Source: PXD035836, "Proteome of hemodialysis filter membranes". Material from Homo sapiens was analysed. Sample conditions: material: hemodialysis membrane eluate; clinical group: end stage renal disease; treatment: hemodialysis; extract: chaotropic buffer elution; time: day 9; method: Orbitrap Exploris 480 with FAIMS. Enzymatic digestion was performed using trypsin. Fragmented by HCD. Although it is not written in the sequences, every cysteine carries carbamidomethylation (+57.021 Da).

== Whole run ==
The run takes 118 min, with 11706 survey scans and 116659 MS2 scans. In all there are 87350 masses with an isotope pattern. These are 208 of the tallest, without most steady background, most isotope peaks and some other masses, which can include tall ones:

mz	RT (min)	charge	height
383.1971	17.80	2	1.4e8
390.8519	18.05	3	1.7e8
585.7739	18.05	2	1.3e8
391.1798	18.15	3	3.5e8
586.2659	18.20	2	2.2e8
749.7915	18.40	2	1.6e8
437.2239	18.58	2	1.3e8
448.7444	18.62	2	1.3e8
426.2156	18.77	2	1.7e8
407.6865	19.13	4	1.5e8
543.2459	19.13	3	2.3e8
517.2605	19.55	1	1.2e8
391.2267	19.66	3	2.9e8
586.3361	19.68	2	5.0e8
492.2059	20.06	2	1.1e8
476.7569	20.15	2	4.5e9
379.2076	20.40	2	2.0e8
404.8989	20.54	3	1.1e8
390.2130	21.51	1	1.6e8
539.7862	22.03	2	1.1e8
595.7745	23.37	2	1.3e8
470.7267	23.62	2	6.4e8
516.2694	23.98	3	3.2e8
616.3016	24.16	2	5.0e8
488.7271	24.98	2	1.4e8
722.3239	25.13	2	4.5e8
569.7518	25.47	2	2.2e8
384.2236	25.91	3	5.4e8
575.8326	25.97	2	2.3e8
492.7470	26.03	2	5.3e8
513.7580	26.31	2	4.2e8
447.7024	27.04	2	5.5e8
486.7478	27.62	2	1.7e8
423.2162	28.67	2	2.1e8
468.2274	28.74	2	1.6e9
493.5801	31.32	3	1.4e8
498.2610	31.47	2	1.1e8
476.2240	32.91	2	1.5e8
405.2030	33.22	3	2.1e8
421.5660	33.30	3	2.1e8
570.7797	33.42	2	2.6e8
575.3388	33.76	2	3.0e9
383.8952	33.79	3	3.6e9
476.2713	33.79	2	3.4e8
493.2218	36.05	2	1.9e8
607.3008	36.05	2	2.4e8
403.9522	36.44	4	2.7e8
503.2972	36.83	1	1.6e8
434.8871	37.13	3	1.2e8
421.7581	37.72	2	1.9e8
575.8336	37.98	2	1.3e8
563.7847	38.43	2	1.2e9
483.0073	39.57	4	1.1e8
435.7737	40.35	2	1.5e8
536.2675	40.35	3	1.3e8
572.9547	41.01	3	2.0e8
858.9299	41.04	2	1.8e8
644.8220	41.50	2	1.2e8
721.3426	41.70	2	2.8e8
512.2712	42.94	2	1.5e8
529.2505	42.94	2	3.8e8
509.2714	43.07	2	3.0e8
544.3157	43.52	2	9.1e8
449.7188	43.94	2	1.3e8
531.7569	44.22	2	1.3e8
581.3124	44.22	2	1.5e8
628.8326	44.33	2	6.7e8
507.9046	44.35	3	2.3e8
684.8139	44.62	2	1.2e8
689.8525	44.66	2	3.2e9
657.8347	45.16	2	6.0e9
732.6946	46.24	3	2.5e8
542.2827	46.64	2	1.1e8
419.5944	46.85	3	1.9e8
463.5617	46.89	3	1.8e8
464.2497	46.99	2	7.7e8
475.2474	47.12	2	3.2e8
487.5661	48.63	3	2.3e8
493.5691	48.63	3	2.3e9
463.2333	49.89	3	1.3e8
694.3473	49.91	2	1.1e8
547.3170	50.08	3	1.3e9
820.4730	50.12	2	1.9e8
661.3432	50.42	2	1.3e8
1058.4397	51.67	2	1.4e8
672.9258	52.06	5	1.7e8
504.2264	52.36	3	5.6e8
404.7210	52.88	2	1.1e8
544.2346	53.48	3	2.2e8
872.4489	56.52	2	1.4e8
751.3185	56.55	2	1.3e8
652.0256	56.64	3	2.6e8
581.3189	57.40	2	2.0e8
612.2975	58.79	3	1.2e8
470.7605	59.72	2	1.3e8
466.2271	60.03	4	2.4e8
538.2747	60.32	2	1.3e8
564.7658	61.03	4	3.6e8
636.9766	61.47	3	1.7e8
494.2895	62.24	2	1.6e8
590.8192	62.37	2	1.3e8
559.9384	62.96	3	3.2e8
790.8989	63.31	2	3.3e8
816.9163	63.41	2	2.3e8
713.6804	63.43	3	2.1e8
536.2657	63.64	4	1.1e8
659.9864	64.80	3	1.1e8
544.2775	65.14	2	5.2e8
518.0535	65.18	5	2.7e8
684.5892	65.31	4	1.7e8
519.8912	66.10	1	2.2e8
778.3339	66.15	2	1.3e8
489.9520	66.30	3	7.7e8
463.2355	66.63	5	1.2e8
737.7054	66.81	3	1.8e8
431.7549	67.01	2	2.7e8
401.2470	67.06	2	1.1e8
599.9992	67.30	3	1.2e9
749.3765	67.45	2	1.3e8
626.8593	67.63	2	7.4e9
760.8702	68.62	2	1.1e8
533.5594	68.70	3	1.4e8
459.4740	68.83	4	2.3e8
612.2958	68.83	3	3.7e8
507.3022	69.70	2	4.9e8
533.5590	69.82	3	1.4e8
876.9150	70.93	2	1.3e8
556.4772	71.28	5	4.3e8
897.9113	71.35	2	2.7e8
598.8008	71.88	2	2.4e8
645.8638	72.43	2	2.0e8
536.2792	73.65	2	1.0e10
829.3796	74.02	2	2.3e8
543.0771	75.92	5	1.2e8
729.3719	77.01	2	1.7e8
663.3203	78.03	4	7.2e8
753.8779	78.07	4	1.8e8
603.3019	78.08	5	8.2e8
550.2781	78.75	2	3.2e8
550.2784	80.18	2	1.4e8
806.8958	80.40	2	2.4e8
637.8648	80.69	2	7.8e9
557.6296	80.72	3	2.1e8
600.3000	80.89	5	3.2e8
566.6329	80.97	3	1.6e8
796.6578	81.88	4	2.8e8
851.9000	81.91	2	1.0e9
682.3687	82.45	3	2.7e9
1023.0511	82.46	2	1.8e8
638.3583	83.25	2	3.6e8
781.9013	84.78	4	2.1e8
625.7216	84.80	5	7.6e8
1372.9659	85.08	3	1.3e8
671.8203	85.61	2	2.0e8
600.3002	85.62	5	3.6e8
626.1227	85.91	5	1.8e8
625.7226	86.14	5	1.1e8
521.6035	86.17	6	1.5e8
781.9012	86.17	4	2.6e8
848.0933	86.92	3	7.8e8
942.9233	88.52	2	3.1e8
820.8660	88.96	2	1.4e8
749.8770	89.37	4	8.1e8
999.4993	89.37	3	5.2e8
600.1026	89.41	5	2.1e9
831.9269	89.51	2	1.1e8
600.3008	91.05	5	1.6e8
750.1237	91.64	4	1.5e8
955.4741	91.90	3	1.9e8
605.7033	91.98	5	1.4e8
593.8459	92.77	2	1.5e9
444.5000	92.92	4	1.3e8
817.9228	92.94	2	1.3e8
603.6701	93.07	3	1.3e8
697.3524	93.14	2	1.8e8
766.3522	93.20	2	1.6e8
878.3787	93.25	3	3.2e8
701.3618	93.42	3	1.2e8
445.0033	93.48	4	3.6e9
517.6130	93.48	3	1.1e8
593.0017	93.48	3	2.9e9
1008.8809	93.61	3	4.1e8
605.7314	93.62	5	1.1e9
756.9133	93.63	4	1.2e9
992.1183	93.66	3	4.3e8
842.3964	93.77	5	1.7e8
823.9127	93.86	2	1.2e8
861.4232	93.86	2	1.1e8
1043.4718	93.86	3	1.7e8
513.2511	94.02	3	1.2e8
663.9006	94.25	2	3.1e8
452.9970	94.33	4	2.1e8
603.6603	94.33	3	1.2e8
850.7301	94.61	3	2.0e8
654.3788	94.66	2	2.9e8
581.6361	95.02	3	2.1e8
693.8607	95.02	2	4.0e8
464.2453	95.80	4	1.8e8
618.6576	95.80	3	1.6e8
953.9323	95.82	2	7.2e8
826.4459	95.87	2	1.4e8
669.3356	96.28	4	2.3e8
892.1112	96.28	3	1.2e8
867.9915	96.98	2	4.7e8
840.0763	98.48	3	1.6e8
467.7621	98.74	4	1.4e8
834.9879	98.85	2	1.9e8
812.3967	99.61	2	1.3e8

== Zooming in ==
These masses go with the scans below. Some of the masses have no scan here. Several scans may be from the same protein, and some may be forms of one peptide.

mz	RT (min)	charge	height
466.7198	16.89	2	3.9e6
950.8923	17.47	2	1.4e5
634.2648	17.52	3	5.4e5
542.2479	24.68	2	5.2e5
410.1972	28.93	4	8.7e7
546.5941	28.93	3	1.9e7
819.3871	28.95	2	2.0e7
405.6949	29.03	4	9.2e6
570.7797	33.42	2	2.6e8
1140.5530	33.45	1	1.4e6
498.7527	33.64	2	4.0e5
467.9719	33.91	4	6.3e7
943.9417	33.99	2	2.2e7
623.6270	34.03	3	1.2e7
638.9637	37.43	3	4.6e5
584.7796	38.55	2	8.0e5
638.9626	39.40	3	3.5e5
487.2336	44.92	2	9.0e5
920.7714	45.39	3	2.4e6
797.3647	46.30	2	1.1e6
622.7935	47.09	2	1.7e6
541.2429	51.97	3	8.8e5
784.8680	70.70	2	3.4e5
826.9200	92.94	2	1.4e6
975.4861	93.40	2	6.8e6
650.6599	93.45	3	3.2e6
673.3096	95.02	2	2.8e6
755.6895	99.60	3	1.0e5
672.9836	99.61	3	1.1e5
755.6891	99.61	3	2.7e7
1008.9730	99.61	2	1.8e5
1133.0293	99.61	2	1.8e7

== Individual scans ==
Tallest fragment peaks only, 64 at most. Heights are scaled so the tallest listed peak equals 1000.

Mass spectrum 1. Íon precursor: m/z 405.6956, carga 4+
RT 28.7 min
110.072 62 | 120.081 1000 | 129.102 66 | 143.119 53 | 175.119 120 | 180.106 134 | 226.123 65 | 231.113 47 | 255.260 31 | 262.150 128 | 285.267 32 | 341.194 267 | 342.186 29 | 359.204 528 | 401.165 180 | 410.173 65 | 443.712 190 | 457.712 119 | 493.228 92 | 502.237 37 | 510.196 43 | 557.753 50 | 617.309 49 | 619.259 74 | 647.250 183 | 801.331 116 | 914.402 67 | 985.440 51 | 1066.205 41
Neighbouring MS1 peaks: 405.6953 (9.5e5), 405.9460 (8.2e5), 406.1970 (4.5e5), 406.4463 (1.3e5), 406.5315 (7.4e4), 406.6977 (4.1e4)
Annotation: none made
Best candidate: unidentified

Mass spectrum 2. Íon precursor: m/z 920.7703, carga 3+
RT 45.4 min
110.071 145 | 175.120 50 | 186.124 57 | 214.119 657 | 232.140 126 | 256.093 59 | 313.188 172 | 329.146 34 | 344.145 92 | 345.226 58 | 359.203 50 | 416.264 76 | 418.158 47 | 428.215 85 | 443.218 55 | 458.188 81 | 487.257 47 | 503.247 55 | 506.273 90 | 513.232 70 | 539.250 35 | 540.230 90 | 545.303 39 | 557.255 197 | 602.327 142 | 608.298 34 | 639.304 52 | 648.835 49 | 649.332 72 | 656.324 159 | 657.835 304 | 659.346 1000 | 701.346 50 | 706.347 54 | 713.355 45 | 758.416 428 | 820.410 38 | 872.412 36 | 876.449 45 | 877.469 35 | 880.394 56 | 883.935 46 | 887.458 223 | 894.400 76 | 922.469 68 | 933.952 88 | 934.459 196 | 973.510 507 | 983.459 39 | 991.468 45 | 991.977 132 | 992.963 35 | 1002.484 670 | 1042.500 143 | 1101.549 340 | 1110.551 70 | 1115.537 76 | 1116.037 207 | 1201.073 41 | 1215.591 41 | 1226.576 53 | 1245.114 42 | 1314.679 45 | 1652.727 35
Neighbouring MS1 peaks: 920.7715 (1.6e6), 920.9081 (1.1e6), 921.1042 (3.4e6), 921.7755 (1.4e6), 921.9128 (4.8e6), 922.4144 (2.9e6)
Annotation: 175.120 y1 +R | 359.203 y3 +PS | 506.273 y4 +F | 706.347 y6 +AE | 876.449 y8 +GI | 973.510 y9 +P | 487.257 y9^2 | 1110.551 y10 +H | 933.952 y17^2 | 991.468 y18^2 +N[Deamidated] | 1115.537 y20^2 +FT | 418.158 b5 | 894.400 b9 | 256.093 b3-H2O | 513.232 b6-H2O | 110.071 imm. H
Best candidate: GSESGIFTN[Deamidated]TKESSSHHPGIAEFPSR
Est. probability: 75%
From: Fibrinogen alpha chain (FGA, P02671), if the peptide is right

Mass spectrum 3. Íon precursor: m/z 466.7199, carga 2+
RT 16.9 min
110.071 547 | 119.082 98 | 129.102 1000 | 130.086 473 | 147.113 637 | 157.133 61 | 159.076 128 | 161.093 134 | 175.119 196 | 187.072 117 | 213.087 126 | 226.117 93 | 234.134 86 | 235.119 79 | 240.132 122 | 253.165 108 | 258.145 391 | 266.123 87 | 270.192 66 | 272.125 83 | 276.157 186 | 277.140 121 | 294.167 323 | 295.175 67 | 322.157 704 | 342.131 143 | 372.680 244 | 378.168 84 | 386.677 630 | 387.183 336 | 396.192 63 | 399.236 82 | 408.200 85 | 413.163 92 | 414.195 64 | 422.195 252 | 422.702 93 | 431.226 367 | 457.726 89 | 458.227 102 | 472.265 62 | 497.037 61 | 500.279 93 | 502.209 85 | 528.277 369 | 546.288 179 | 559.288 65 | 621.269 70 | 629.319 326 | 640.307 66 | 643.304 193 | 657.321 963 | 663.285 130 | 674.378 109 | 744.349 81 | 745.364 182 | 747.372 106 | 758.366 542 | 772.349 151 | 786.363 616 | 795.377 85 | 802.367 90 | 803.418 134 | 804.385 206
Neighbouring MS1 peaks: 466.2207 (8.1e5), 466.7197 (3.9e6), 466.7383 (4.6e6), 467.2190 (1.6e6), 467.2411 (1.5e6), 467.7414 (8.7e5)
Annotation: 161.093 y2 +AA | 502.209 y5 +PDE | 795.377 y7 +RH | 294.167 b2 +HR | 431.226 b3 +H | 528.277 b4 +P | 643.304 b5 +D | 322.157 b5^2 | 772.349 b6 +E | 386.677 b6^2 | 422.195 b7^2 +A | 272.125 y3-H2O | 621.269 y6-H2O | 276.157 b2-H2O | 277.140 b2-NH3 | 414.195 b3-NH3 | 378.168 b6-NH3^2 | 744.349 a6 | 342.131 int(PDE) | 413.163 int(PDEA) | 110.071 imm. H
Best candidate: HRHPDEAA
Est. probability: 99%
From: Fibrinogen alpha chain (FGA, P02671)

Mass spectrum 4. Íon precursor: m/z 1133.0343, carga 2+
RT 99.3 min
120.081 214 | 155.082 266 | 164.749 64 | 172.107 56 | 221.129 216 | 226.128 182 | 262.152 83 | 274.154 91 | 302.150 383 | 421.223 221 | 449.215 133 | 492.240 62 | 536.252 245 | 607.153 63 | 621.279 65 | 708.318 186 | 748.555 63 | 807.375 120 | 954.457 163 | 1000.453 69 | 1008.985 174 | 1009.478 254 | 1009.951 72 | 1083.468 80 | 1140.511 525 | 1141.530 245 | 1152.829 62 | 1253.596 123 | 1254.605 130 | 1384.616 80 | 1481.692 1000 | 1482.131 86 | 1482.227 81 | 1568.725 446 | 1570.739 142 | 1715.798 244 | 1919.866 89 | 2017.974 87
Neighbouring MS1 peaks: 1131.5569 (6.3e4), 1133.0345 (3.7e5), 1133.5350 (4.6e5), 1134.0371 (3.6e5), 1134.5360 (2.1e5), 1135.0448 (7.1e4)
Annotation: 262.152 y2 +SR | 492.240 y4 +TE | 621.279 y5 +E | 708.318 y6 +S | 807.375 y7 +V | 954.457 y8 +F | 1140.511 y10 +GE | 1253.596 y11 +L | 1384.616 y12 +M | 1481.692 y13 +P | 1568.725 y14 +S | 1715.798 y15 +F | 1919.866 y17 +GF | 1008.985 y18^2 +P | 1000.453 y18-NH3^2 | 221.129 a2 | 155.082 int(PG) | 302.150 int(FPG) | 449.215 int(FPGF) | 536.252 int(PGFFS) | 120.081 imm. F | 1009.478 y18^2 13C | 1254.605 y11 13C
Best candidate: TFPGFFSPMLGEFVSETESR
Est. probability: 99%
From: Fibrinogen alpha chain (FGA, P02671)

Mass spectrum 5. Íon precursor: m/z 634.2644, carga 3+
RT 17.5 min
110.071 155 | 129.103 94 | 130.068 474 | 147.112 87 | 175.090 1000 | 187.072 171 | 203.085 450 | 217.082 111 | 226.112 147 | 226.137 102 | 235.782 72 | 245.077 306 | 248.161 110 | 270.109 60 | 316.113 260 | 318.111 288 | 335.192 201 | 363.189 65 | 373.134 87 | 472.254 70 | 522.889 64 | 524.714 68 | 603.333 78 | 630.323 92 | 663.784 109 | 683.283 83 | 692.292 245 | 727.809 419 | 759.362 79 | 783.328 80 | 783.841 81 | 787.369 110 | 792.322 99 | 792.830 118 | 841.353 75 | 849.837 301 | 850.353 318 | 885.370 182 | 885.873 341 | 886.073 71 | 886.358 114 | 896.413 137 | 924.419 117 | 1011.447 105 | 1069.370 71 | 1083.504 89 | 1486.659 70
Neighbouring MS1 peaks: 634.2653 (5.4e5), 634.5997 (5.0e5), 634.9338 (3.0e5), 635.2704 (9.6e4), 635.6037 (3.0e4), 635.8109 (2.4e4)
Annotation: 147.112 y1 +K | 248.161 y2 +T | 335.192 y3 +S | 472.254 y4 +H | 630.323 y6 +GT | 759.362 y7 +E | 896.413 y8 +H | 1011.447 y9 +D | 663.784 y12^2 +S[Formyl]EA | 692.292 y13^2 +G | 727.809 y14^2 +A | 792.322 y15^2 +E | 849.837 y16^2 +D | 885.370 y17^2 +A | 203.085 b2 +MA | 318.111 b3 +D | 129.103 y1-H2O | 683.283 y13-H2O^2 | 783.328 y15-H2O^2 | 175.090 a2 | 187.072 int(AD) | 217.082 int(DE-CO) | 245.077 int(DE) | 316.113 int(ADE) | 373.134 int(DEAG) | 110.071 imm. H | 792.830 y15^2 13C | 885.873 y17^2 13C
Best candidate: MADEAGS[Formyl]EADHEGTHSTK
Est. probability: 85%
From: Fibrinogen alpha chain (FGA, P02671)

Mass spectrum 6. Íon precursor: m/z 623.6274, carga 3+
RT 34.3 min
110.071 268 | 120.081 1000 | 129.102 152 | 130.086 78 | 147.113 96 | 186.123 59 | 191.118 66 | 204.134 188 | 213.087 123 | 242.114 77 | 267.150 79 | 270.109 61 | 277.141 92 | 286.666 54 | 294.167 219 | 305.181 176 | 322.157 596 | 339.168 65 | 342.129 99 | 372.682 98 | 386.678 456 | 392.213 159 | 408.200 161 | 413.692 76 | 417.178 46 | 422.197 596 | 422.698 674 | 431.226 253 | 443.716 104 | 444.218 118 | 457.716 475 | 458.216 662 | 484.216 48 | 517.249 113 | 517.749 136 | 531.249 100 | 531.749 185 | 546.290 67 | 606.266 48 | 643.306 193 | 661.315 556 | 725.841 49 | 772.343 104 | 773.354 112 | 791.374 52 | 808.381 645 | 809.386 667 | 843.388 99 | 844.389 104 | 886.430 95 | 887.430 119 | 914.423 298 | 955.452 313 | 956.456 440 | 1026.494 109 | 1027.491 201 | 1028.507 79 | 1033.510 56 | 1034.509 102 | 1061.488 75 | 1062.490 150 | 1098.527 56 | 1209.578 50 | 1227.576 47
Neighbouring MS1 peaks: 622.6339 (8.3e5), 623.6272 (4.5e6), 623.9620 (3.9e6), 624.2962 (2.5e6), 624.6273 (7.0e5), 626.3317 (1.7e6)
Compared with scan 3, this peptide measures about 936.44 Da heavier. Recurring here: that scan's b2, b3, b5, b5^2, b6, b6^2 and b7^2.
Annotation: 147.113 y1 +K | 204.134 y2 +G | 305.181 y3 +T | 392.213 y4 +S | 546.290 y6 +T[Dehydrated]A | 661.315 y7 +D | 808.381 y8 +F | 955.452 y9 +F | 1026.494 y10 +A | 294.167 b2 +HR | 431.226 b3 +H | 643.306 b5 +PD | 322.157 b5^2 | 772.343 b6 +E | 386.678 b6^2 | 843.388 b7 +A | 422.197 b7^2 | 914.423 b8 +A | 457.716 b8^2 | 1061.488 b9 +F | 531.249 b9^2 | 129.102 y1-H2O | 130.086 y1-NH3 | 186.123 y2-H2O | 277.141 b2-NH3 | 886.430 a8 | 213.087 int(PD) | 242.114 int(T[Dehydrated]AS) | 270.109 int(DT[Dehydrated]A) | 342.129 int(PDE) | 417.178 int(FDT[Dehydrated]A) | 110.071 imm. H | 120.081 imm. F | 809.386 y8 13C | 844.389 b7 13C
Best candidate: HRHPDEAAFFDT[Dehydrated]ASTGK
Est. probability: 80%
Other possibilities: HRHPDEAAFFD[Dehydrated]TASTGK (prob. 5%)
From: Fibrinogen alpha chain (FGA, P02671)

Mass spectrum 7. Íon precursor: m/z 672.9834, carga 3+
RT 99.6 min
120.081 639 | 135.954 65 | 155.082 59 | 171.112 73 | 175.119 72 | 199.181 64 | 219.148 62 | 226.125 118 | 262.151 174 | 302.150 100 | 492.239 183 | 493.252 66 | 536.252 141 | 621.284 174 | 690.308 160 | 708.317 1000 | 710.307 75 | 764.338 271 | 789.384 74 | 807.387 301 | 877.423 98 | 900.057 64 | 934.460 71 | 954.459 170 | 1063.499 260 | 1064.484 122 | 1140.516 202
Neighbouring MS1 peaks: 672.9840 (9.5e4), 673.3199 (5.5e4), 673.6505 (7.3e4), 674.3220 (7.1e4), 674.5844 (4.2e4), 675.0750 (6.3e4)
Against scan 4, the neutral mass is about 248.13 Da lighter. The two peak together, so the shorter may have broken off the longer in the ion source. Recurring here: that scan's y2, y4, y5, y6, y7, y8 and y10.
Annotation: 175.119 y1 +R | 262.151 y2 +S | 492.239 y4 +TE | 621.284 y5 +E | 708.317 y6 +S | 807.387 y7 +V | 954.459 y8 +F | 1140.516 y10 +GE | 155.082 b2 +PG | 302.150 b3 +F | 536.252 b5 +FS | 764.338 b7 +PM | 877.423 b8 +L | 934.460 b9 +G | 1063.499 b10 +E | 690.308 y6-H2O | 789.384 y7-H2O | 171.112 int(LG) | 120.081 imm. F
Best candidate: PGFFSPMLGEFVSETESR
Est. probability: 99%
From: Fibrinogen alpha chain (FGA, P02671)

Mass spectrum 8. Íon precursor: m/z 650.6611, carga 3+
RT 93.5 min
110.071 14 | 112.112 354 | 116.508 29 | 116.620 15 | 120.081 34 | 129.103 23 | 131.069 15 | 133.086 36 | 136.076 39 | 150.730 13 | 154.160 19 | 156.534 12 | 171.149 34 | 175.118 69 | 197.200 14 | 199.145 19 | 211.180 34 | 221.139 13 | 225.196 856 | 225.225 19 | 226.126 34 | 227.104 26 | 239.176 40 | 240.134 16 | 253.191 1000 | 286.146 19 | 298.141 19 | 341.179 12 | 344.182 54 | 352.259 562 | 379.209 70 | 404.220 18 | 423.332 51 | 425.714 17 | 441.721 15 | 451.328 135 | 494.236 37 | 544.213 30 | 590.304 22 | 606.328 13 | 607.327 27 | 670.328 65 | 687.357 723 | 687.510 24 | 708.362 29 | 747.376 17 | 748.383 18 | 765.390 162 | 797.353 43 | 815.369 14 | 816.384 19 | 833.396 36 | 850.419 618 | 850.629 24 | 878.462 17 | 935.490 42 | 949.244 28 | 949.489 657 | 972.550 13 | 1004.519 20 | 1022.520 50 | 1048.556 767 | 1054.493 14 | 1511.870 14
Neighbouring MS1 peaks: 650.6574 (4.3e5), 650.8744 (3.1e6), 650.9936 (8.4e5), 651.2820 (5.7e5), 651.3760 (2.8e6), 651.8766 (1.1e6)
Annotation: 175.118 y1 +R | 379.209 y3 +GF | 494.236 y4 +D | 607.327 y5 +L | 708.362 y6 +T | 765.390 y7 +G | 878.462 y8 +I | 935.490 y9 +G | 1022.520 y10 +S | 227.104 b2 +PE | 298.141 b3 +A | 544.213 b5 +MD | 815.369 b8 +LGT | 590.304 y5-NH3 | 747.376 y7-H2O | 1004.519 y10-H2O | 797.353 b8-H2O | 1054.493 b11-H2O | 120.081 imm. F
Best candidate: PEAMDLGTLSGIGTLDGFR
Est. probability: 90%
From: Fibrinogen alpha chain (FGA, P02671)

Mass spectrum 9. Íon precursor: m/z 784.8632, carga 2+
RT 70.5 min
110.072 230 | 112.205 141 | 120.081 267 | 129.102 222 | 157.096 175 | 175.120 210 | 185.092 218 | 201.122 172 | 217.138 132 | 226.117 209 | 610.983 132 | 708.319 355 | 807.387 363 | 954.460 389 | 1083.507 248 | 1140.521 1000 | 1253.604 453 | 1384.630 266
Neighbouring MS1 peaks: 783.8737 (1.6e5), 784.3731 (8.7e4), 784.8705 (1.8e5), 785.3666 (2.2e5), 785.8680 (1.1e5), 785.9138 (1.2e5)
Compared with scan 7, the neutral mass is about 448.22 Da lighter. Shared peaks include that scan's y1, y6, y7, y8 and y10.
Annotation: 175.120 y1 +R | 708.319 y6 | 807.387 y7 +V | 954.460 y8 +F | 1083.507 y9 +E | 1140.521 y10 +G | 1253.604 y11 +L | 1384.630 y12 +M | 185.092 b2 +SP | 157.096 a2 | 120.081 imm. F
Best candidate: SPMLGEFVSETESR
Est. probability: 99%
From: Fibrinogen alpha chain (FGA, P02671)

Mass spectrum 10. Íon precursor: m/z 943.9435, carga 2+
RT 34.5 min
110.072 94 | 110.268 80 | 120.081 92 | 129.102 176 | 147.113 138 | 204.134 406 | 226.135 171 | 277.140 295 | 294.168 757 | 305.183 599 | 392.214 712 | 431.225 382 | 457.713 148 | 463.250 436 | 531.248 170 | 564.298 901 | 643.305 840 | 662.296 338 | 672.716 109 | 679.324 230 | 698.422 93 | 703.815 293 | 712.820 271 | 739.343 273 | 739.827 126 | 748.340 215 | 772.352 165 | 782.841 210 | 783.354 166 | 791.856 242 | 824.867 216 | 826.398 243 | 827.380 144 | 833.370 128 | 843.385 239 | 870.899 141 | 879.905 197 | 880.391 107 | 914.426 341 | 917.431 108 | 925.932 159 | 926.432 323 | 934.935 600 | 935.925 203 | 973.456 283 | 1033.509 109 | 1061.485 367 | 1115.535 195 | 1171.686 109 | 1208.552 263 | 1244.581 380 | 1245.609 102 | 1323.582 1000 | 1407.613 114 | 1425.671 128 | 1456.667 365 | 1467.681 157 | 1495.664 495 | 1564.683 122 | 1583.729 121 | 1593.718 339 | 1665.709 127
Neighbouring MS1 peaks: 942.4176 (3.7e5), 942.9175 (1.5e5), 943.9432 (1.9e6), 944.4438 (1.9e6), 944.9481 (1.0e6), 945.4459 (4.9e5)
Compared with scan 3, the neutral mass is about 954.45 Da heavier. Recurring here: that scan's b2, b3, b5 and b6. Shifted by that mass: that scan's y2 to 1115.535 (y11 here), y5 to 1456.667 (y14 here).
Annotation: 147.113 y1 +K | 204.134 y2 +G | 305.183 y3 +T | 392.214 y4 +S | 463.250 y5 +A | 564.298 y6 +T | 679.324 y7 +D | 826.398 y8 +F | 973.456 y9 +F | 1115.535 y11 +AA | 1244.581 y12 +E | 1456.667 y14 +PD | 1593.718 y15 +H | 294.168 b2 +HR | 431.225 b3 +H | 643.305 b5 +PD | 772.352 b6 +E | 843.385 b7 +A | 914.426 b8 +A | 457.713 b8^2 | 1061.485 b9 +F | 531.248 b9^2 | 1208.552 b10 +F | 1323.582 b11 +D | 662.296 b11^2 | 712.820 b12^2 +T | 1495.664 b13 +A | 748.340 b13^2 | 791.856 b14^2 +S | 870.899 b16^2 +TG | 129.102 y1-H2O | 277.140 b2-NH3 | 1407.613 b12-NH3 | 703.815 b12-H2O^2 | 739.343 b13-H2O^2 | 739.827 b13-NH3^2 | 1564.683 b14-H2O | 782.841 b14-H2O^2 | 833.370 b15-H2O^2 | 1467.681 a13 | 934.935 precursor-H2O^2 | 110.072 imm. H | 120.081 imm. F
Best candidate: HRHPDEAAFFDTASTGK
Est. probability: 99%
From: Fibrinogen alpha chain (FGA, P02671)

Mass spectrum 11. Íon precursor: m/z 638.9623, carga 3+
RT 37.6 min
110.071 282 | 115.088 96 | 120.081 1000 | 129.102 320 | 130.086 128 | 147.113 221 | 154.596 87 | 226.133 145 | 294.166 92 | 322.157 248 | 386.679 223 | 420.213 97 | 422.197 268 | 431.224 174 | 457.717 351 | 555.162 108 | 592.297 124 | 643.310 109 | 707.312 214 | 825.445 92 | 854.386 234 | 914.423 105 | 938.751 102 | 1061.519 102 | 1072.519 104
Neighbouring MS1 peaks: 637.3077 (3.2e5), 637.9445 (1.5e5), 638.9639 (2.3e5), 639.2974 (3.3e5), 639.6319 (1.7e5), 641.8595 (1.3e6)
Compared with scan 10, the neutral mass is about 27.99 Da heavier. Shared peaks include scan 10's b2, b3, b5, b8, b8^2 and y1. Moved by the same mass: that scan's y4 to 420.213, y6 to 592.297, y7 to 707.312, y8 to 854.386.
Annotation: 147.113 y1 +K | 420.213 y4 +S[Formyl]TG | 592.297 y6 +TA | 707.312 y7 +D | 854.386 y8 +F | 294.166 b2 +HR | 431.224 b3 +H | 643.310 b5 +PD | 322.157 b5^2 | 386.679 b6^2 +E | 422.197 b7^2 +A | 914.423 b8 +A | 457.717 b8^2 | 129.102 y1-H2O | 130.086 y1-NH3 | 110.071 imm. H | 120.081 imm. F
Best candidate: HRHPDEAAFFDTAS[Formyl]TGK
Est. probability: 50%
Other possibilities: HRHPDEAAFFDTAST[Formyl]GK (prob. 30%); HRHPDEAAFFDT[Formyl]ASTGK (prob. 5%)
From: Fibrinogen alpha chain (FGA, P02671)

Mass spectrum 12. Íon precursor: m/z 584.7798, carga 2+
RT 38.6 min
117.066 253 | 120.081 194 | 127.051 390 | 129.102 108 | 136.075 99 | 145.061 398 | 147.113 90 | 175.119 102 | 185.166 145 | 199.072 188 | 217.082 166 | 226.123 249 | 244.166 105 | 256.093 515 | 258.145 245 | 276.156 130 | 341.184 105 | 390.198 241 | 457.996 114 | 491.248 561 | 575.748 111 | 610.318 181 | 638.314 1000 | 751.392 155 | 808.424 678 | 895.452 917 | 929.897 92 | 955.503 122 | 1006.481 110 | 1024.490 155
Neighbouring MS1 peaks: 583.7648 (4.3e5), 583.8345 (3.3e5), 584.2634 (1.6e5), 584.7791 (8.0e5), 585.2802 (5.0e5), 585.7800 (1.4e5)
Annotation: 147.113 y1 +K | 276.156 y2 +T[Formyl] | 390.198 y3 +N | 491.248 y4 +T | 638.314 y5 +F | 751.392 y6 +I | 808.424 y7 +G | 895.452 y8 +S | 1024.490 y9 +E | 145.061 b2 +GS | 129.102 y1-H2O | 258.145 y2-H2O | 1006.481 y9-H2O | 127.051 b2-H2O | 256.093 b3-H2O | 117.066 a2 | 199.072 int(SE-H2O) | 217.082 int(SE) | 120.081 imm. F
Best candidate: GSESGIFTNT[Formyl]K
Est. probability: 90%
From: Fibrinogen alpha chain (FGA, P02671)

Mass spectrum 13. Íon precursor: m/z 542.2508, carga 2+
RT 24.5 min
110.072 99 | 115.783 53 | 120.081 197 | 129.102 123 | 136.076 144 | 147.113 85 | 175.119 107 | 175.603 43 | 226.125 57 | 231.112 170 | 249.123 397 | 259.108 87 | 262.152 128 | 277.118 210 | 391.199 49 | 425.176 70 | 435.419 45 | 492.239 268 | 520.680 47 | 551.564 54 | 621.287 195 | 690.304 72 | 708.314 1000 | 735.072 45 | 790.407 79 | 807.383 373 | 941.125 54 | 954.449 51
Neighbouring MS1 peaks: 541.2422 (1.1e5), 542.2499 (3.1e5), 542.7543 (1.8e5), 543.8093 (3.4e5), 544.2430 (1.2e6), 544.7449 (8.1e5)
Relative to scan 9, the neutral mass is about 485.22 Da lighter. The peaks in common include that scan's y1, y6, y7 and y8.
Annotation: 175.119 y1 +R | 262.152 y2 +S | 391.199 y3 +E | 492.239 y4 +T | 621.287 y5 +E | 708.314 y6 +S | 807.383 y7 +V | 954.449 y8 +F | 277.118 b2 +EF | 690.304 y6-H2O | 259.108 b2-H2O | 249.123 a2 | 120.081 imm. F
Best candidate: EFVSETESR
Est. probability: 99%
From: Fibrinogen alpha chain (FGA, P02671)

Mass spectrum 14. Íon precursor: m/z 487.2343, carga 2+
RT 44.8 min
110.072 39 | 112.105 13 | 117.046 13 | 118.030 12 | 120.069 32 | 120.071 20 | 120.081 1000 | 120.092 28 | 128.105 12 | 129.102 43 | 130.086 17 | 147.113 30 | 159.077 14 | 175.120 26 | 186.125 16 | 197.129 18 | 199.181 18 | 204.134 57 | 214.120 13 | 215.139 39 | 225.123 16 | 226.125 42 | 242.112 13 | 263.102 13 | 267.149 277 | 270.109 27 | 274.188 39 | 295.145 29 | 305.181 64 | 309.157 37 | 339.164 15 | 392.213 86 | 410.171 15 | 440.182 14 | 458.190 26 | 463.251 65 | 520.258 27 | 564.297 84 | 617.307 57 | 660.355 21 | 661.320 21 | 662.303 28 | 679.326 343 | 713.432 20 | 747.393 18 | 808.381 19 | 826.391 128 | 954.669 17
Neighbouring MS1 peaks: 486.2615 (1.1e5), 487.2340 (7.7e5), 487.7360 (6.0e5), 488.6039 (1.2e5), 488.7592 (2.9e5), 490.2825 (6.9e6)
Compared with scan 10, the neutral mass is about 913.42 Da lighter. The peaks in common include scan 10's y1, y2, y3, y4, y5, y6, y7 and y8. Moved by the same mass: scan 10's b11 to 410.171 (b3 here).
Annotation: 147.113 y1 +K | 204.134 y2 +G | 305.181 y3 +T | 392.213 y4 +S | 463.251 y5 +A | 564.297 y6 +T | 679.326 y7 +D | 826.391 y8 +F | 295.145 b2 +FF | 410.171 b3 +D | 129.102 y1-H2O | 130.086 y1-NH3 | 186.125 y2-H2O | 661.320 y7-H2O | 662.303 y7-NH3 | 808.381 y8-H2O | 267.149 a2 | 159.077 int(AS) | 263.102 int(FD) | 120.081 imm. F
Best candidate: FFDTASTGK
Est. probability: 99%
From: Fibrinogen alpha chain (FGA, P02671)

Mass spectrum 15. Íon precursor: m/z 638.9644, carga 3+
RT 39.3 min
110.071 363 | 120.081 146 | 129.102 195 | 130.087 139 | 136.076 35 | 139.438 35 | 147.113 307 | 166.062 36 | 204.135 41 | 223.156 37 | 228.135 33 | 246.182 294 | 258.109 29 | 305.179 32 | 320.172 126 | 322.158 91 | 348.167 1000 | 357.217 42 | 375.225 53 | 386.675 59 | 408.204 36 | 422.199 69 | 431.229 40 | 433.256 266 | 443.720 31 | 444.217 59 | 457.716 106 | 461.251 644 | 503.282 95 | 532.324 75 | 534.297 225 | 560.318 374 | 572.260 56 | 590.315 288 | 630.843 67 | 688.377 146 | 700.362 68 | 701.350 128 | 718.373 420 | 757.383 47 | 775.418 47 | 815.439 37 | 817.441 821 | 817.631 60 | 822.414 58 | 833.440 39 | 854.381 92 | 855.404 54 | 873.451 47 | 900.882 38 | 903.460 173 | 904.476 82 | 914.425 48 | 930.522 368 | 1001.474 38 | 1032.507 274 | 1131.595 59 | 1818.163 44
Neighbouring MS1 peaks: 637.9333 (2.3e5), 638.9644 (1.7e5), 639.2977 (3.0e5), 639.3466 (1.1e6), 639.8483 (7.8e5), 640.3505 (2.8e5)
Annotation: 147.113 y1 +K | 204.135 y2 +G | 305.179 y3 +T | 854.381 y8 | 1001.474 y9 +F | 572.260 y11^2 +AA | 431.229 b3 +HRH | 322.158 b5^2 +PD | 386.675 b6^2 +E | 422.199 b7^2 +A | 914.425 b8 +A | 457.716 b8^2 | 129.102 y1-H2O | 130.087 y1-NH3 | 110.071 imm. H | 120.081 imm. F
Best candidate: HRHPDEAAFFDTAS[Formyl]TGK
Est. probability: 50%
Other possibilities: HRHPDEAAFFDT[Formyl]ASTGK (prob. 30%); HRHPDEAAFFDTAST[Formyl]GK (prob. 5%)
From: Fibrinogen alpha chain (FGA, P02671)

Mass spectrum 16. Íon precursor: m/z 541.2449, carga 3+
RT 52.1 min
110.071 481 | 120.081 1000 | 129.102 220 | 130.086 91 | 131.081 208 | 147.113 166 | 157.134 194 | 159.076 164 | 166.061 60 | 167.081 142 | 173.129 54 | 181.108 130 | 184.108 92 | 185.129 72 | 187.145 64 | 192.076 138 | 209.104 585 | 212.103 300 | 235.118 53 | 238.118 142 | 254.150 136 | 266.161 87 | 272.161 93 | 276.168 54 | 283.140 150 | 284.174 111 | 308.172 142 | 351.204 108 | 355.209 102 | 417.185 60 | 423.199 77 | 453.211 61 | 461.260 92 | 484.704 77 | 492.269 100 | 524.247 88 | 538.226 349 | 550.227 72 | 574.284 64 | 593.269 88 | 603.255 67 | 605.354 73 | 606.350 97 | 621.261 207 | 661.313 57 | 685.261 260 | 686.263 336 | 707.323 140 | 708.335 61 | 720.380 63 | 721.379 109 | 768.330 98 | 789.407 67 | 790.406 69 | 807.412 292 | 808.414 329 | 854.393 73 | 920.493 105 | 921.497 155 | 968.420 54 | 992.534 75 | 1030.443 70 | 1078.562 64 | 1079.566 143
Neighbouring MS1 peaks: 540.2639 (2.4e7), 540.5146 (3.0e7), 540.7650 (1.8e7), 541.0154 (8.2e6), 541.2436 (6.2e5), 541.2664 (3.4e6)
Annotation: 147.113 y1 +K | 707.323 y7 | 854.393 y8 +F | 235.118 b2 +HP | 550.227 b5 +DEA | 621.261 b6 +A | 768.330 b7 +F | 1030.443 b9 +FD | 129.102 y1-H2O | 130.086 y1-NH3 | 574.284 y6-H2O | 603.255 b6-H2O | 593.269 a6 | 110.071 imm. H | 120.081 imm. F
Best candidate: HPDEAAFFDTAS[Formyl]TGK
Est. probability: 35%
Other possibilities: HPDEAAFFDTAST[Formyl]GK (prob. 20%); HPDEAAFFDT[Formyl]ASTGK (prob. 20%)
From: Fibrinogen alpha chain (FGA, P02671), if the peptide is right

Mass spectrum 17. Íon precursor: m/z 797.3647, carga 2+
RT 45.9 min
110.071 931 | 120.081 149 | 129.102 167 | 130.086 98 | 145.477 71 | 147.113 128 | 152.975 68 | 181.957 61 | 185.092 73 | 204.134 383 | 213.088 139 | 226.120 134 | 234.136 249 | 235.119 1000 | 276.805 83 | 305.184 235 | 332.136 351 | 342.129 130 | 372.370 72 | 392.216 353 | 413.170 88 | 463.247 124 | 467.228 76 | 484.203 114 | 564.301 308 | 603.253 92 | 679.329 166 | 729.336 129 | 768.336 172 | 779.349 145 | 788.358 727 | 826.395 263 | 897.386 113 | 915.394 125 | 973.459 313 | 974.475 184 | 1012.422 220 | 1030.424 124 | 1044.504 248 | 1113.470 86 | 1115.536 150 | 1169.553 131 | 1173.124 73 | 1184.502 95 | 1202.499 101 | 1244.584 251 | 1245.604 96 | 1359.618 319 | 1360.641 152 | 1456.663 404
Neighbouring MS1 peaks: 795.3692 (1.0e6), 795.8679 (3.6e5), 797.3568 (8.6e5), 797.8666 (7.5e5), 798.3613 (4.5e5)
Compared with scan 10, the neutral mass is about 293.16 Da lighter. Shared peaks include that scan's y5, y6, y7, y8, y9, y11, y12 and y14. Shifted by that mass: that scan's b9 to 768.336 (b7 here), b10 to 915.394 (b8 here), b11 to 1030.424 (b9 here), b13 to 1202.499 (b11 here).
Annotation: 147.113 y1 +K | 204.134 y2 +G | 305.184 y3 +T | 392.216 y4 +S | 463.247 y5 +A | 564.301 y6 +T | 679.329 y7 +D | 826.395 y8 +F | 973.459 y9 +F | 1044.504 y10 +A | 1115.536 y11 +A | 1244.584 y12 +E | 1359.618 y13 +D | 1456.663 y14 +P | 235.119 b2 +HP | 768.336 b7 | 915.394 b8 +F | 1030.424 b9 +D | 1202.499 b11 +TA | 129.102 y1-H2O | 130.086 y1-NH3 | 332.136 b3-H2O | 603.253 b6-H2O | 897.386 b8-H2O | 1012.422 b9-H2O | 1113.470 b10-H2O | 1184.502 b11-H2O | 788.358 precursor-H2O^2 | 185.092 int(PD-CO) | 213.088 int(PD) | 342.129 int(PDE) | 413.170 int(PDEA) | 484.203 int(PDEAA) | 110.071 imm. H | 120.081 imm. F
Best candidate: HPDEAAFFDTASTGK
Est. probability: 99%
From: Fibrinogen alpha chain (FGA, P02671)

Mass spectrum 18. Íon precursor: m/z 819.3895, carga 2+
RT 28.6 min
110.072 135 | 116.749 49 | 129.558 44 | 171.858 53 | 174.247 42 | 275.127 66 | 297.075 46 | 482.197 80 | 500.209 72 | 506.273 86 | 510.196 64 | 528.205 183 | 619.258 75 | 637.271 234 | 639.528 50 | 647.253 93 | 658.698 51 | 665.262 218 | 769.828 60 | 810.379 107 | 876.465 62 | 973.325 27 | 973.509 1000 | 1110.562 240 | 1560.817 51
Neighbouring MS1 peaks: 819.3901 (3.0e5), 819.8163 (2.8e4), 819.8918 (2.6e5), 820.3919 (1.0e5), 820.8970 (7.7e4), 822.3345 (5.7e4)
Annotation: 506.273 y4 | 876.465 y8 | 973.509 y9 +P | 1110.562 y10 +H | 528.205 b5 | 665.262 b6 +H | 510.196 b5-H2O | 647.253 b6-H2O | 500.209 a5 | 637.271 a6 | 810.379 precursor-H2O^2 | 275.127 int(HH) | 110.072 imm. H
Best candidate: ESSSHHPGIAEFPSR
Est. probability: 90%
From: Fibrinogen alpha chain (FGA, P02671)

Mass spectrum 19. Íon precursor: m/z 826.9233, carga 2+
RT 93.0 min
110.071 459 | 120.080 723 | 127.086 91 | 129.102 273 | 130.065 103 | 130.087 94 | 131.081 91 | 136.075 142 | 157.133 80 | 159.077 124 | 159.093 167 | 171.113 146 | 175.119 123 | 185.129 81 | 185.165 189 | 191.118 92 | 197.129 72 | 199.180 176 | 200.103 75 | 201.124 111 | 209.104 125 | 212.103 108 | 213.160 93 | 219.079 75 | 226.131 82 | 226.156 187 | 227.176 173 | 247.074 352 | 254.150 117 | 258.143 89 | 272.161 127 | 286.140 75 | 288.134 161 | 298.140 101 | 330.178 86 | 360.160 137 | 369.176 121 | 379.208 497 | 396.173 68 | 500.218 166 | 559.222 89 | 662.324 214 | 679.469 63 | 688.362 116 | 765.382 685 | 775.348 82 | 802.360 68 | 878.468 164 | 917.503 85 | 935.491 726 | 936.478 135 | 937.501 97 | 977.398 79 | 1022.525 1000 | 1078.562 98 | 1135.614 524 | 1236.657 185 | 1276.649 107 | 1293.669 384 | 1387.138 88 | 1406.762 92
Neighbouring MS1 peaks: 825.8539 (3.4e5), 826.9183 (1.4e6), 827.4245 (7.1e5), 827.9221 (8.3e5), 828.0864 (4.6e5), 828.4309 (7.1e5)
Relative to scan 8, this peptide measures about 297.13 Da lighter. The peaks in common include that scan's y1, y3, y7, y8, y9 and y10.
Annotation: 175.119 y1 +R | 379.208 y3 +GF | 765.382 y7 | 878.468 y8 +I | 935.491 y9 +G | 1022.525 y10 +S | 1135.614 y11 +L | 1236.657 y12 +T | 1293.669 y13 +G | 1406.762 y14 +L | 247.074 b2 +MD | 360.160 b3 +L | 1276.649 y13-NH3 | 500.218 b5-H2O | 219.079 a2 | 131.081 int(GT-CO) | 159.077 int(GT) | 171.113 int(LG) | 201.124 int(LS) | 254.150 int(LGT-H2O) | 258.143 int(LSG) | 272.161 int(LGT) | 286.140 int(DLG) | 120.080 imm. F
Best candidate: MDLGTLSGIGTLDGFR
Est. probability: 99%
From: Fibrinogen alpha chain (FGA, P02671)

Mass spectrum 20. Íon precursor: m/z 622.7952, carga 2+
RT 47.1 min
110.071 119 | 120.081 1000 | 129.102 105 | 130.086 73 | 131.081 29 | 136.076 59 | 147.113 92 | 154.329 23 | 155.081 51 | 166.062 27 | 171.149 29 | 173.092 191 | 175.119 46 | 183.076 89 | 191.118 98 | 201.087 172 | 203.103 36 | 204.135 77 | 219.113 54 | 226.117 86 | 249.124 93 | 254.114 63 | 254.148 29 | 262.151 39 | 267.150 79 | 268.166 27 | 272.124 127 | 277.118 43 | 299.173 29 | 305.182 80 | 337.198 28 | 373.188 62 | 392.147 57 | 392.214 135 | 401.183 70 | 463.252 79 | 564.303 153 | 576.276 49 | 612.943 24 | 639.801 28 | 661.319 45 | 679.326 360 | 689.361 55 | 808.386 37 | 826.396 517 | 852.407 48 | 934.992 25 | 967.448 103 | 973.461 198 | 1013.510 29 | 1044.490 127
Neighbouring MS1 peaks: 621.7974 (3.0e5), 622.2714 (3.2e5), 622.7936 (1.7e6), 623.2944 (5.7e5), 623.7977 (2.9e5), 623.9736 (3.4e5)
Compared with scan 14, the neutral mass is about 271.12 Da heavier. The peaks in common include that scan's y1, y2, y3, y4, y5, y6, y7 and y8.
Annotation: 147.113 y1 +K | 204.135 y2 +G | 305.182 y3 +T | 392.214 y4 +S | 463.252 y5 +A | 564.303 y6 +T | 679.326 y7 +D | 826.396 y8 +F | 973.461 y9 +F | 201.087 b2 +EA | 272.124 b3 +A | 129.102 y1-H2O | 130.086 y1-NH3 | 661.319 y7-H2O | 808.386 y8-H2O | 183.076 b2-H2O | 254.114 b3-H2O | 401.183 b4-H2O | 173.092 a2 | 191.118 int(AF-CO) | 219.113 int(AF) | 120.081 imm. F
Best candidate: EAAFFDTASTGK
Est. probability: 99%
From: Fibrinogen alpha chain (FGA, P02671)

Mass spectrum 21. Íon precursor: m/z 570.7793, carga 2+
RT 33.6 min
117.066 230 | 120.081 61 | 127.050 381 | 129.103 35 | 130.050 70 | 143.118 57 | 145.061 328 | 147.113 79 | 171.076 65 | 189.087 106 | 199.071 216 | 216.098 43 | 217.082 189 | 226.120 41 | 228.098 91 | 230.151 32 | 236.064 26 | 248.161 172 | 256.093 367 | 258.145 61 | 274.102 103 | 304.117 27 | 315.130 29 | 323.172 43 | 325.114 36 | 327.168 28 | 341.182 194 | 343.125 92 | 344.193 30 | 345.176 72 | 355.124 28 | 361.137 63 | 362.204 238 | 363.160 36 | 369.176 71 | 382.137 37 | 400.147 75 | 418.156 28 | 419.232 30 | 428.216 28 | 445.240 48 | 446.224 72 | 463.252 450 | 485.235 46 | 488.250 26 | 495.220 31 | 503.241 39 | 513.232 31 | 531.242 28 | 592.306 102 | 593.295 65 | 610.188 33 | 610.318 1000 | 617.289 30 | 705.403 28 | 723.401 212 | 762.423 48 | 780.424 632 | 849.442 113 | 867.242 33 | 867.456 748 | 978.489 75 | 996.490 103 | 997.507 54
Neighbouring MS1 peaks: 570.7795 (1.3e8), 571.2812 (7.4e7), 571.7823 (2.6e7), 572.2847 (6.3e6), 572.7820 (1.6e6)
Relative to scan 12, this peptide measures about 28.00 Da lighter. The peaks in common include that scan's b2 and y1. Shifted by that mass: scan 12's y2 to 248.161, y3 to 362.204, y4 to 463.252, y5 to 610.318, y6 to 723.401.
Annotation: 147.113 y1 +K | 248.161 y2 +T | 362.204 y3 +N | 463.252 y4 +T | 610.318 y5 +F | 723.401 y6 +I | 780.424 y7 +G | 867.456 y8 +S | 996.490 y9 +E | 145.061 b2 +GS | 274.102 b3 +E | 361.137 b4 +S | 418.156 b5 +G | 531.242 b6 +I | 129.103 y1-H2O | 230.151 y2-H2O | 344.193 y3-H2O | 345.176 y3-NH3 | 445.240 y4-H2O | 446.224 y4-NH3 | 592.306 y5-H2O | 593.295 y5-NH3 | 705.403 y6-H2O | 762.423 y7-H2O | 849.442 y8-H2O | 978.489 y9-H2O | 127.050 b2-H2O | 256.093 b3-H2O | 343.125 b4-H2O | 400.147 b5-H2O | 513.232 b6-H2O | 117.066 a2 | 189.087 int(SE-CO) | 199.071 int(SE-H2O) | 216.098 int(TN) | 217.082 int(SE) | 258.145 int(SGI) | 120.081 imm. F
Best candidate: GSESGIFTNTK
Est. probability: 99%
From: Fibrinogen alpha chain (FGA, P02671)

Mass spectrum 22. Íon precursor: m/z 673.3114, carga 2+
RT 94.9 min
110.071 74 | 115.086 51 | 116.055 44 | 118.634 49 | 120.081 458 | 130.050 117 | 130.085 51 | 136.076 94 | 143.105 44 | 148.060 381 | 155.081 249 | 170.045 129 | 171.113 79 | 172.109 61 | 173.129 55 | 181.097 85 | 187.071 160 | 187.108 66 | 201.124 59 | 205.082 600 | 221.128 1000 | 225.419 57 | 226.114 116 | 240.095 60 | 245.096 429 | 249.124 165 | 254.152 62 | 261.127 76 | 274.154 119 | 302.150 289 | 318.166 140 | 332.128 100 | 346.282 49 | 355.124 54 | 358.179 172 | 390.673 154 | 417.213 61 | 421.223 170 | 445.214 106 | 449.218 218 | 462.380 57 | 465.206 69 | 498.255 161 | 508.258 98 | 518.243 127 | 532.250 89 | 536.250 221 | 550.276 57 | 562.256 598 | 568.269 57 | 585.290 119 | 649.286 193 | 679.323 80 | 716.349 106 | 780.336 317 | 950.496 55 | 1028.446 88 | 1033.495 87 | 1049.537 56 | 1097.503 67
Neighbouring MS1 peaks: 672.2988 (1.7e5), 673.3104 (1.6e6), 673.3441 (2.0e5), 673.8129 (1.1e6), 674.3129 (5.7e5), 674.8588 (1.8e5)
Annotation: 148.060 y1 +E | 205.082 y2 +G | 318.166 y3 +L | 465.206 y4 +M[Oxidation] | 562.256 y5 +P | 649.286 y6 +S | 1097.503 y10 | 249.124 b2 +TF | 550.276 b5 +PGF | 1028.446 b9 | 130.050 y1-H2O | 187.071 y2-H2O | 498.255 y5-CH4SO | 585.290 y6-CH4SO | 1033.495 y10-CH4SO | 532.250 b5-H2O | 679.323 b6-H2O | 221.128 a2 | 155.081 int(PG) | 171.113 int(LG) | 245.096 int(PM[Oxidation]) | 261.127 int(M[Oxidation]L) | 302.150 int(FPG) | 332.128 int(SPM[Oxidation]) | 358.179 int(PM[Oxidation]L) | 445.214 int(SPM[Oxidation]L) | 449.218 int(FPGF) | 536.250 int(PGFFS) | 120.081 imm. F
Best candidate: TFPGFFSPM[Oxidation]LGE
Est. probability: 90%
Other possibilities: TFPGFFSP[Oxidation]MLGE (prob. 10%)
From: Fibrinogen alpha chain (FGA, P02671)

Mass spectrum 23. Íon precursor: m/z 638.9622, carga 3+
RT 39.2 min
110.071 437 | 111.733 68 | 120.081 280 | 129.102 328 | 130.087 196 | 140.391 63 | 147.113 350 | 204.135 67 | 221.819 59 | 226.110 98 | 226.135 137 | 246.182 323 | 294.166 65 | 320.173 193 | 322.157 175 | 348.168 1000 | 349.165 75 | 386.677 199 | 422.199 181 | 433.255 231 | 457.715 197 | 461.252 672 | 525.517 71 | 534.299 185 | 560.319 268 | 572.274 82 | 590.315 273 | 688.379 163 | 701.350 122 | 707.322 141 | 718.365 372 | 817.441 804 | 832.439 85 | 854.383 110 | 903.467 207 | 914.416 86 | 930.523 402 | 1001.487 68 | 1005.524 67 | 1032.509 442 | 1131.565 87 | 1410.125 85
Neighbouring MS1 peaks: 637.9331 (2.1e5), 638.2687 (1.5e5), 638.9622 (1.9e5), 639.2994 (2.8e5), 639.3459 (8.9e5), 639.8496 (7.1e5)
Annotation: 147.113 y1 +K | 204.135 y2 +G | 707.322 y7 | 854.383 y8 +F | 572.274 y11^2 +AAF | 294.166 b2 +HR | 322.157 b5^2 +HPD | 386.677 b6^2 +E | 422.199 b7^2 +A | 914.416 b8 +A | 457.715 b8^2 | 129.102 y1-H2O | 130.087 y1-NH3 | 110.071 imm. H | 120.081 imm. F
Best candidate: HRHPDEAAFFDTAS[Formyl]TGK
Est. probability: 40%
Other possibilities: HRHPDEAAFFDT[Formyl]ASTGK (prob. 25%); HRHPDEAAFFDTAST[Formyl]GK (prob. 25%)
From: Fibrinogen alpha chain (FGA, P02671)

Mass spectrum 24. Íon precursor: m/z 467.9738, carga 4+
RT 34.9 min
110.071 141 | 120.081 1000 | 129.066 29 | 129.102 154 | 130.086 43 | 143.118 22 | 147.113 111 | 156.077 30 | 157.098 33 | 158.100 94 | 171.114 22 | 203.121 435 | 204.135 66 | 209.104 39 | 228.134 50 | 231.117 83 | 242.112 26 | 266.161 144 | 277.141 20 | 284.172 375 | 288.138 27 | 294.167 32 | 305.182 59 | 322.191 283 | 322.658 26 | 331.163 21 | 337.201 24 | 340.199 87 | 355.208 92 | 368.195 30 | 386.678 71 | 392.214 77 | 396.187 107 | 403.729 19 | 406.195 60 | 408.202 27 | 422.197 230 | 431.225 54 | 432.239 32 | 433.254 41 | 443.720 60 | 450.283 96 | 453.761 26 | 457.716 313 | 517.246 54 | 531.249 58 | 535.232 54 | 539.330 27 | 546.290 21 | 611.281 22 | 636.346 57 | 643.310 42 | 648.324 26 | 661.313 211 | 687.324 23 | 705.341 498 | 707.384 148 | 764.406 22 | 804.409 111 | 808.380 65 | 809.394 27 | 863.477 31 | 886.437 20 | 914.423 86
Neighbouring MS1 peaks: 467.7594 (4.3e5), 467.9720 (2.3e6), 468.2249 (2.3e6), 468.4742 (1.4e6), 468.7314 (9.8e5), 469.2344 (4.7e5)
Compared with scan 10, the neutral mass is about 18.01 Da lighter. The peaks in common include that scan's b5, b8, b8^2, b9^2, y1, y2, y3 and y4. Moved by the same mass: that scan's y6 to 546.290, y7 to 661.313, y8 to 808.380.
Annotation: 147.113 y1 +K | 204.135 y2 +G | 305.182 y3 +T | 392.214 y4 +S | 546.290 y6 +T[Dehydrated]A | 661.313 y7 +D | 331.163 y7^2 | 808.380 y8 +F | 294.167 b2 +HR | 431.225 b3 +H | 643.310 b5 +PD | 386.678 b6^2 +E | 422.197 b7^2 +A | 914.423 b8 +A | 457.716 b8^2 | 531.249 b9^2 +F | 129.102 y1-H2O | 130.086 y1-NH3 | 396.187 y8-NH3^2 | 277.141 b2-NH3 | 242.112 int(T[Dehydrated]AS) | 110.071 imm. H | 120.081 imm. F
Best candidate: HRHPDEAAFFDT[Dehydrated]ASTGK
Est. probability: 75%
Other possibilities: HRHPDEAAFFD[Dehydrated]TASTGK (prob. 10%)
From: Fibrinogen alpha chain (FGA, P02671)

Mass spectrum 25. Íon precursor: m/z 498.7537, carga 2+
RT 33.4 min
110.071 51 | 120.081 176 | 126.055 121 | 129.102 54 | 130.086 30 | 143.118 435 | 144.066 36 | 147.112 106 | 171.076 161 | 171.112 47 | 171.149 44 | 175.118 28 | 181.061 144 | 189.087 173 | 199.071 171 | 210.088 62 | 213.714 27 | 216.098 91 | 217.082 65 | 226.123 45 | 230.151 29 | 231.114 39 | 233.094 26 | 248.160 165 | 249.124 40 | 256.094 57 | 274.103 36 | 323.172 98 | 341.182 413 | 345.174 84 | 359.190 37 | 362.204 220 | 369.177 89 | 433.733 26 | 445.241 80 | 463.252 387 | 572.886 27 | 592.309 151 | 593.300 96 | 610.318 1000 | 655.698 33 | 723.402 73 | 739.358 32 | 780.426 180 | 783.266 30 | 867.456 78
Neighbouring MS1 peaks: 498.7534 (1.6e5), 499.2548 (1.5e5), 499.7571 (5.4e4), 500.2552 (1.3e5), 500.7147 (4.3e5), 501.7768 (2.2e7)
Against scan 21, the neutral mass is about 144.05 Da lighter. Recurring here: that scan's y1, y2, y3, y4, y5, y6, y7 and y8. Shifted by that mass: scan 21's b4 to 217.082 (b2 here), b5 to 274.103 (b3 here).
Annotation: 147.112 y1 +K | 248.160 y2 +T | 362.204 y3 +N | 463.252 y4 +T | 610.318 y5 +F | 723.402 y6 +I | 780.426 y7 +G | 867.456 y8 +S | 217.082 b2 +ES | 274.103 b3 +G | 129.102 y1-H2O | 130.086 y1-NH3 | 230.151 y2-H2O | 345.174 y3-NH3 | 445.241 y4-H2O | 592.309 y5-H2O | 199.071 b2-H2O | 256.094 b3-H2O | 369.177 b4-H2O | 189.087 a2 | 143.118 int(GI-CO) | 171.112 int(GI) | 216.098 int(TN) | 231.114 int(FT-H2O) | 249.124 int(FT) | 120.081 imm. F
Best candidate: ESGIFTNTK
Est. probability: 99%
From: Fibrinogen alpha chain (FGA, P02671)

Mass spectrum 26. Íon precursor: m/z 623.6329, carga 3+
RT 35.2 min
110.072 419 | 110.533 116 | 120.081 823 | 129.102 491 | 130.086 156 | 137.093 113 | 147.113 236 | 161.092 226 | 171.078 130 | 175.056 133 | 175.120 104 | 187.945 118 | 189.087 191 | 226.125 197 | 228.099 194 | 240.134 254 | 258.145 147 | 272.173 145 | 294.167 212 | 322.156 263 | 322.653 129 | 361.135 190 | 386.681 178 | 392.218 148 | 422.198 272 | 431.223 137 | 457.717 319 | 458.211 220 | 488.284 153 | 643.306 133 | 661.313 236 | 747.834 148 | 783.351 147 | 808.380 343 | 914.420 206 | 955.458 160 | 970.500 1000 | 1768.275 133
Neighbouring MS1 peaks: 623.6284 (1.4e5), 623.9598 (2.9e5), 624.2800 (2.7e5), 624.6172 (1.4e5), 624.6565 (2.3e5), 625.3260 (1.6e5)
Annotation: 147.113 y1 +K | 392.218 y4 +STG | 661.313 y7 +DT[Dehydrated]A | 808.380 y8 +F | 955.458 y9 +F | 294.167 b2 +HR | 431.223 b3 +H | 643.306 b5 +PD | 322.156 b5^2 | 386.681 b6^2 +E | 422.198 b7^2 +A | 914.420 b8 +A | 457.717 b8^2 | 129.102 y1-H2O | 130.086 y1-NH3 | 322.653 y7-NH3^2 | 161.092 int(ST-CO) | 171.078 int(ST-H2O) | 189.087 int(ST) | 110.072 imm. H | 120.081 imm. F
Best candidate: HRHPDEAAFFDT[Dehydrated]ASTGK
Est. probability: 45%
Other possibilities: HRHPDEAAFFD[Dehydrated]TASTGK (prob. 20%); HRHPDEAAFFDTAST[Dehydrated]GK (prob. 15%); HRHPDEAAFFDTAS[Dehydrated]TGK (prob. 10%)
From: Fibrinogen alpha chain (FGA, P02671)

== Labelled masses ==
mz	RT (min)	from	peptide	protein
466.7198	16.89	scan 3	HRHPDEAA	FGA
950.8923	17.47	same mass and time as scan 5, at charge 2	MADEAGS[Formyl]EADHEGTHSTK	FGA
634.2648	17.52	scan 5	MADEAGS[Formyl]EADHEGTHSTK	FGA
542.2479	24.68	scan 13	EFVSETESR	FGA
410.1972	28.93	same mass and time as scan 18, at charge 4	ESSSHHPGIAEFPSR	FGA
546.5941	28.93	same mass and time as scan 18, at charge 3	ESSSHHPGIAEFPSR	FGA
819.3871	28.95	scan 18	ESSSHHPGIAEFPSR	FGA
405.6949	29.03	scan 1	unassigned	-
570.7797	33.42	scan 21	GSESGIFTNTK	FGA
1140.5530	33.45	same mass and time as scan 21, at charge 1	GSESGIFTNTK	FGA
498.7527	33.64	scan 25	ESGIFTNTK	FGA
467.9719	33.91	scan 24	HRHPDEAAFFDT[Dehydrated]ASTGK (site uncertain)	FGA
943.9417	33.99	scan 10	HRHPDEAAFFDTASTGK	FGA
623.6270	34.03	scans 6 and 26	HRHPDEAAFFDT[Dehydrated]ASTGK (site uncertain)	FGA
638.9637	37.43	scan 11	HRHPDEAAFFDTAS[Formyl]TGK (site uncertain)	FGA
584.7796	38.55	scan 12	GSESGIFTNT[Formyl]K	FGA
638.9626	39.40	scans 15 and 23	HRHPDEAAFFDTAS[Formyl]TGK (site uncertain)	FGA
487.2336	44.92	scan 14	FFDTASTGK	FGA
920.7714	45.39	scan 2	GSESGIFTN[Deamidated]TKESSSHHPGIAEFPSR (uncertain)	FGA, if the peptide is right
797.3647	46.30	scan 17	HPDEAAFFDTASTGK	FGA
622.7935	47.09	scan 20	EAAFFDTASTGK	FGA
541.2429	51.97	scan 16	HPDEAAFFDTAS[Formyl]TGK (only a guess)	FGA, if the peptide is right
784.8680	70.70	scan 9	SPMLGEFVSETESR	FGA
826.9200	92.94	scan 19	MDLGTLSGIGTLDGFR	FGA
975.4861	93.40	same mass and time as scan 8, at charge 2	PEAMDLGTLSGIGTLDGFR	FGA
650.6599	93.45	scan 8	PEAMDLGTLSGIGTLDGFR	FGA
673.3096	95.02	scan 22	TFPGFFSPM[Oxidation]LGE (site uncertain)	FGA
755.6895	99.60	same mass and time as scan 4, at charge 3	TFPGFFSPMLGEFVSETESR	FGA
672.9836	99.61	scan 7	PGFFSPMLGEFVSETESR	FGA
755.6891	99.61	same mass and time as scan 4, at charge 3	TFPGFFSPMLGEFVSETESR	FGA
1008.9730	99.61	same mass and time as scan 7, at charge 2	PGFFSPMLGEFVSETESR	FGA
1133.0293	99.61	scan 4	TFPGFFSPMLGEFVSETESR	FGA

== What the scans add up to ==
- Scans 3, 4, 5, 6, 7, 8, 9, 10, 11, 12, 13, 14, 15, 17, 18, 19, 20, 21, 22, 23, 24, 25 and 26: 16 peptides of Fibrinogen alpha chain (FGA, P02671). These scans cover residues 492-573 and 603-620 of its 866 residues. Scans 2 and 16 may belong here too.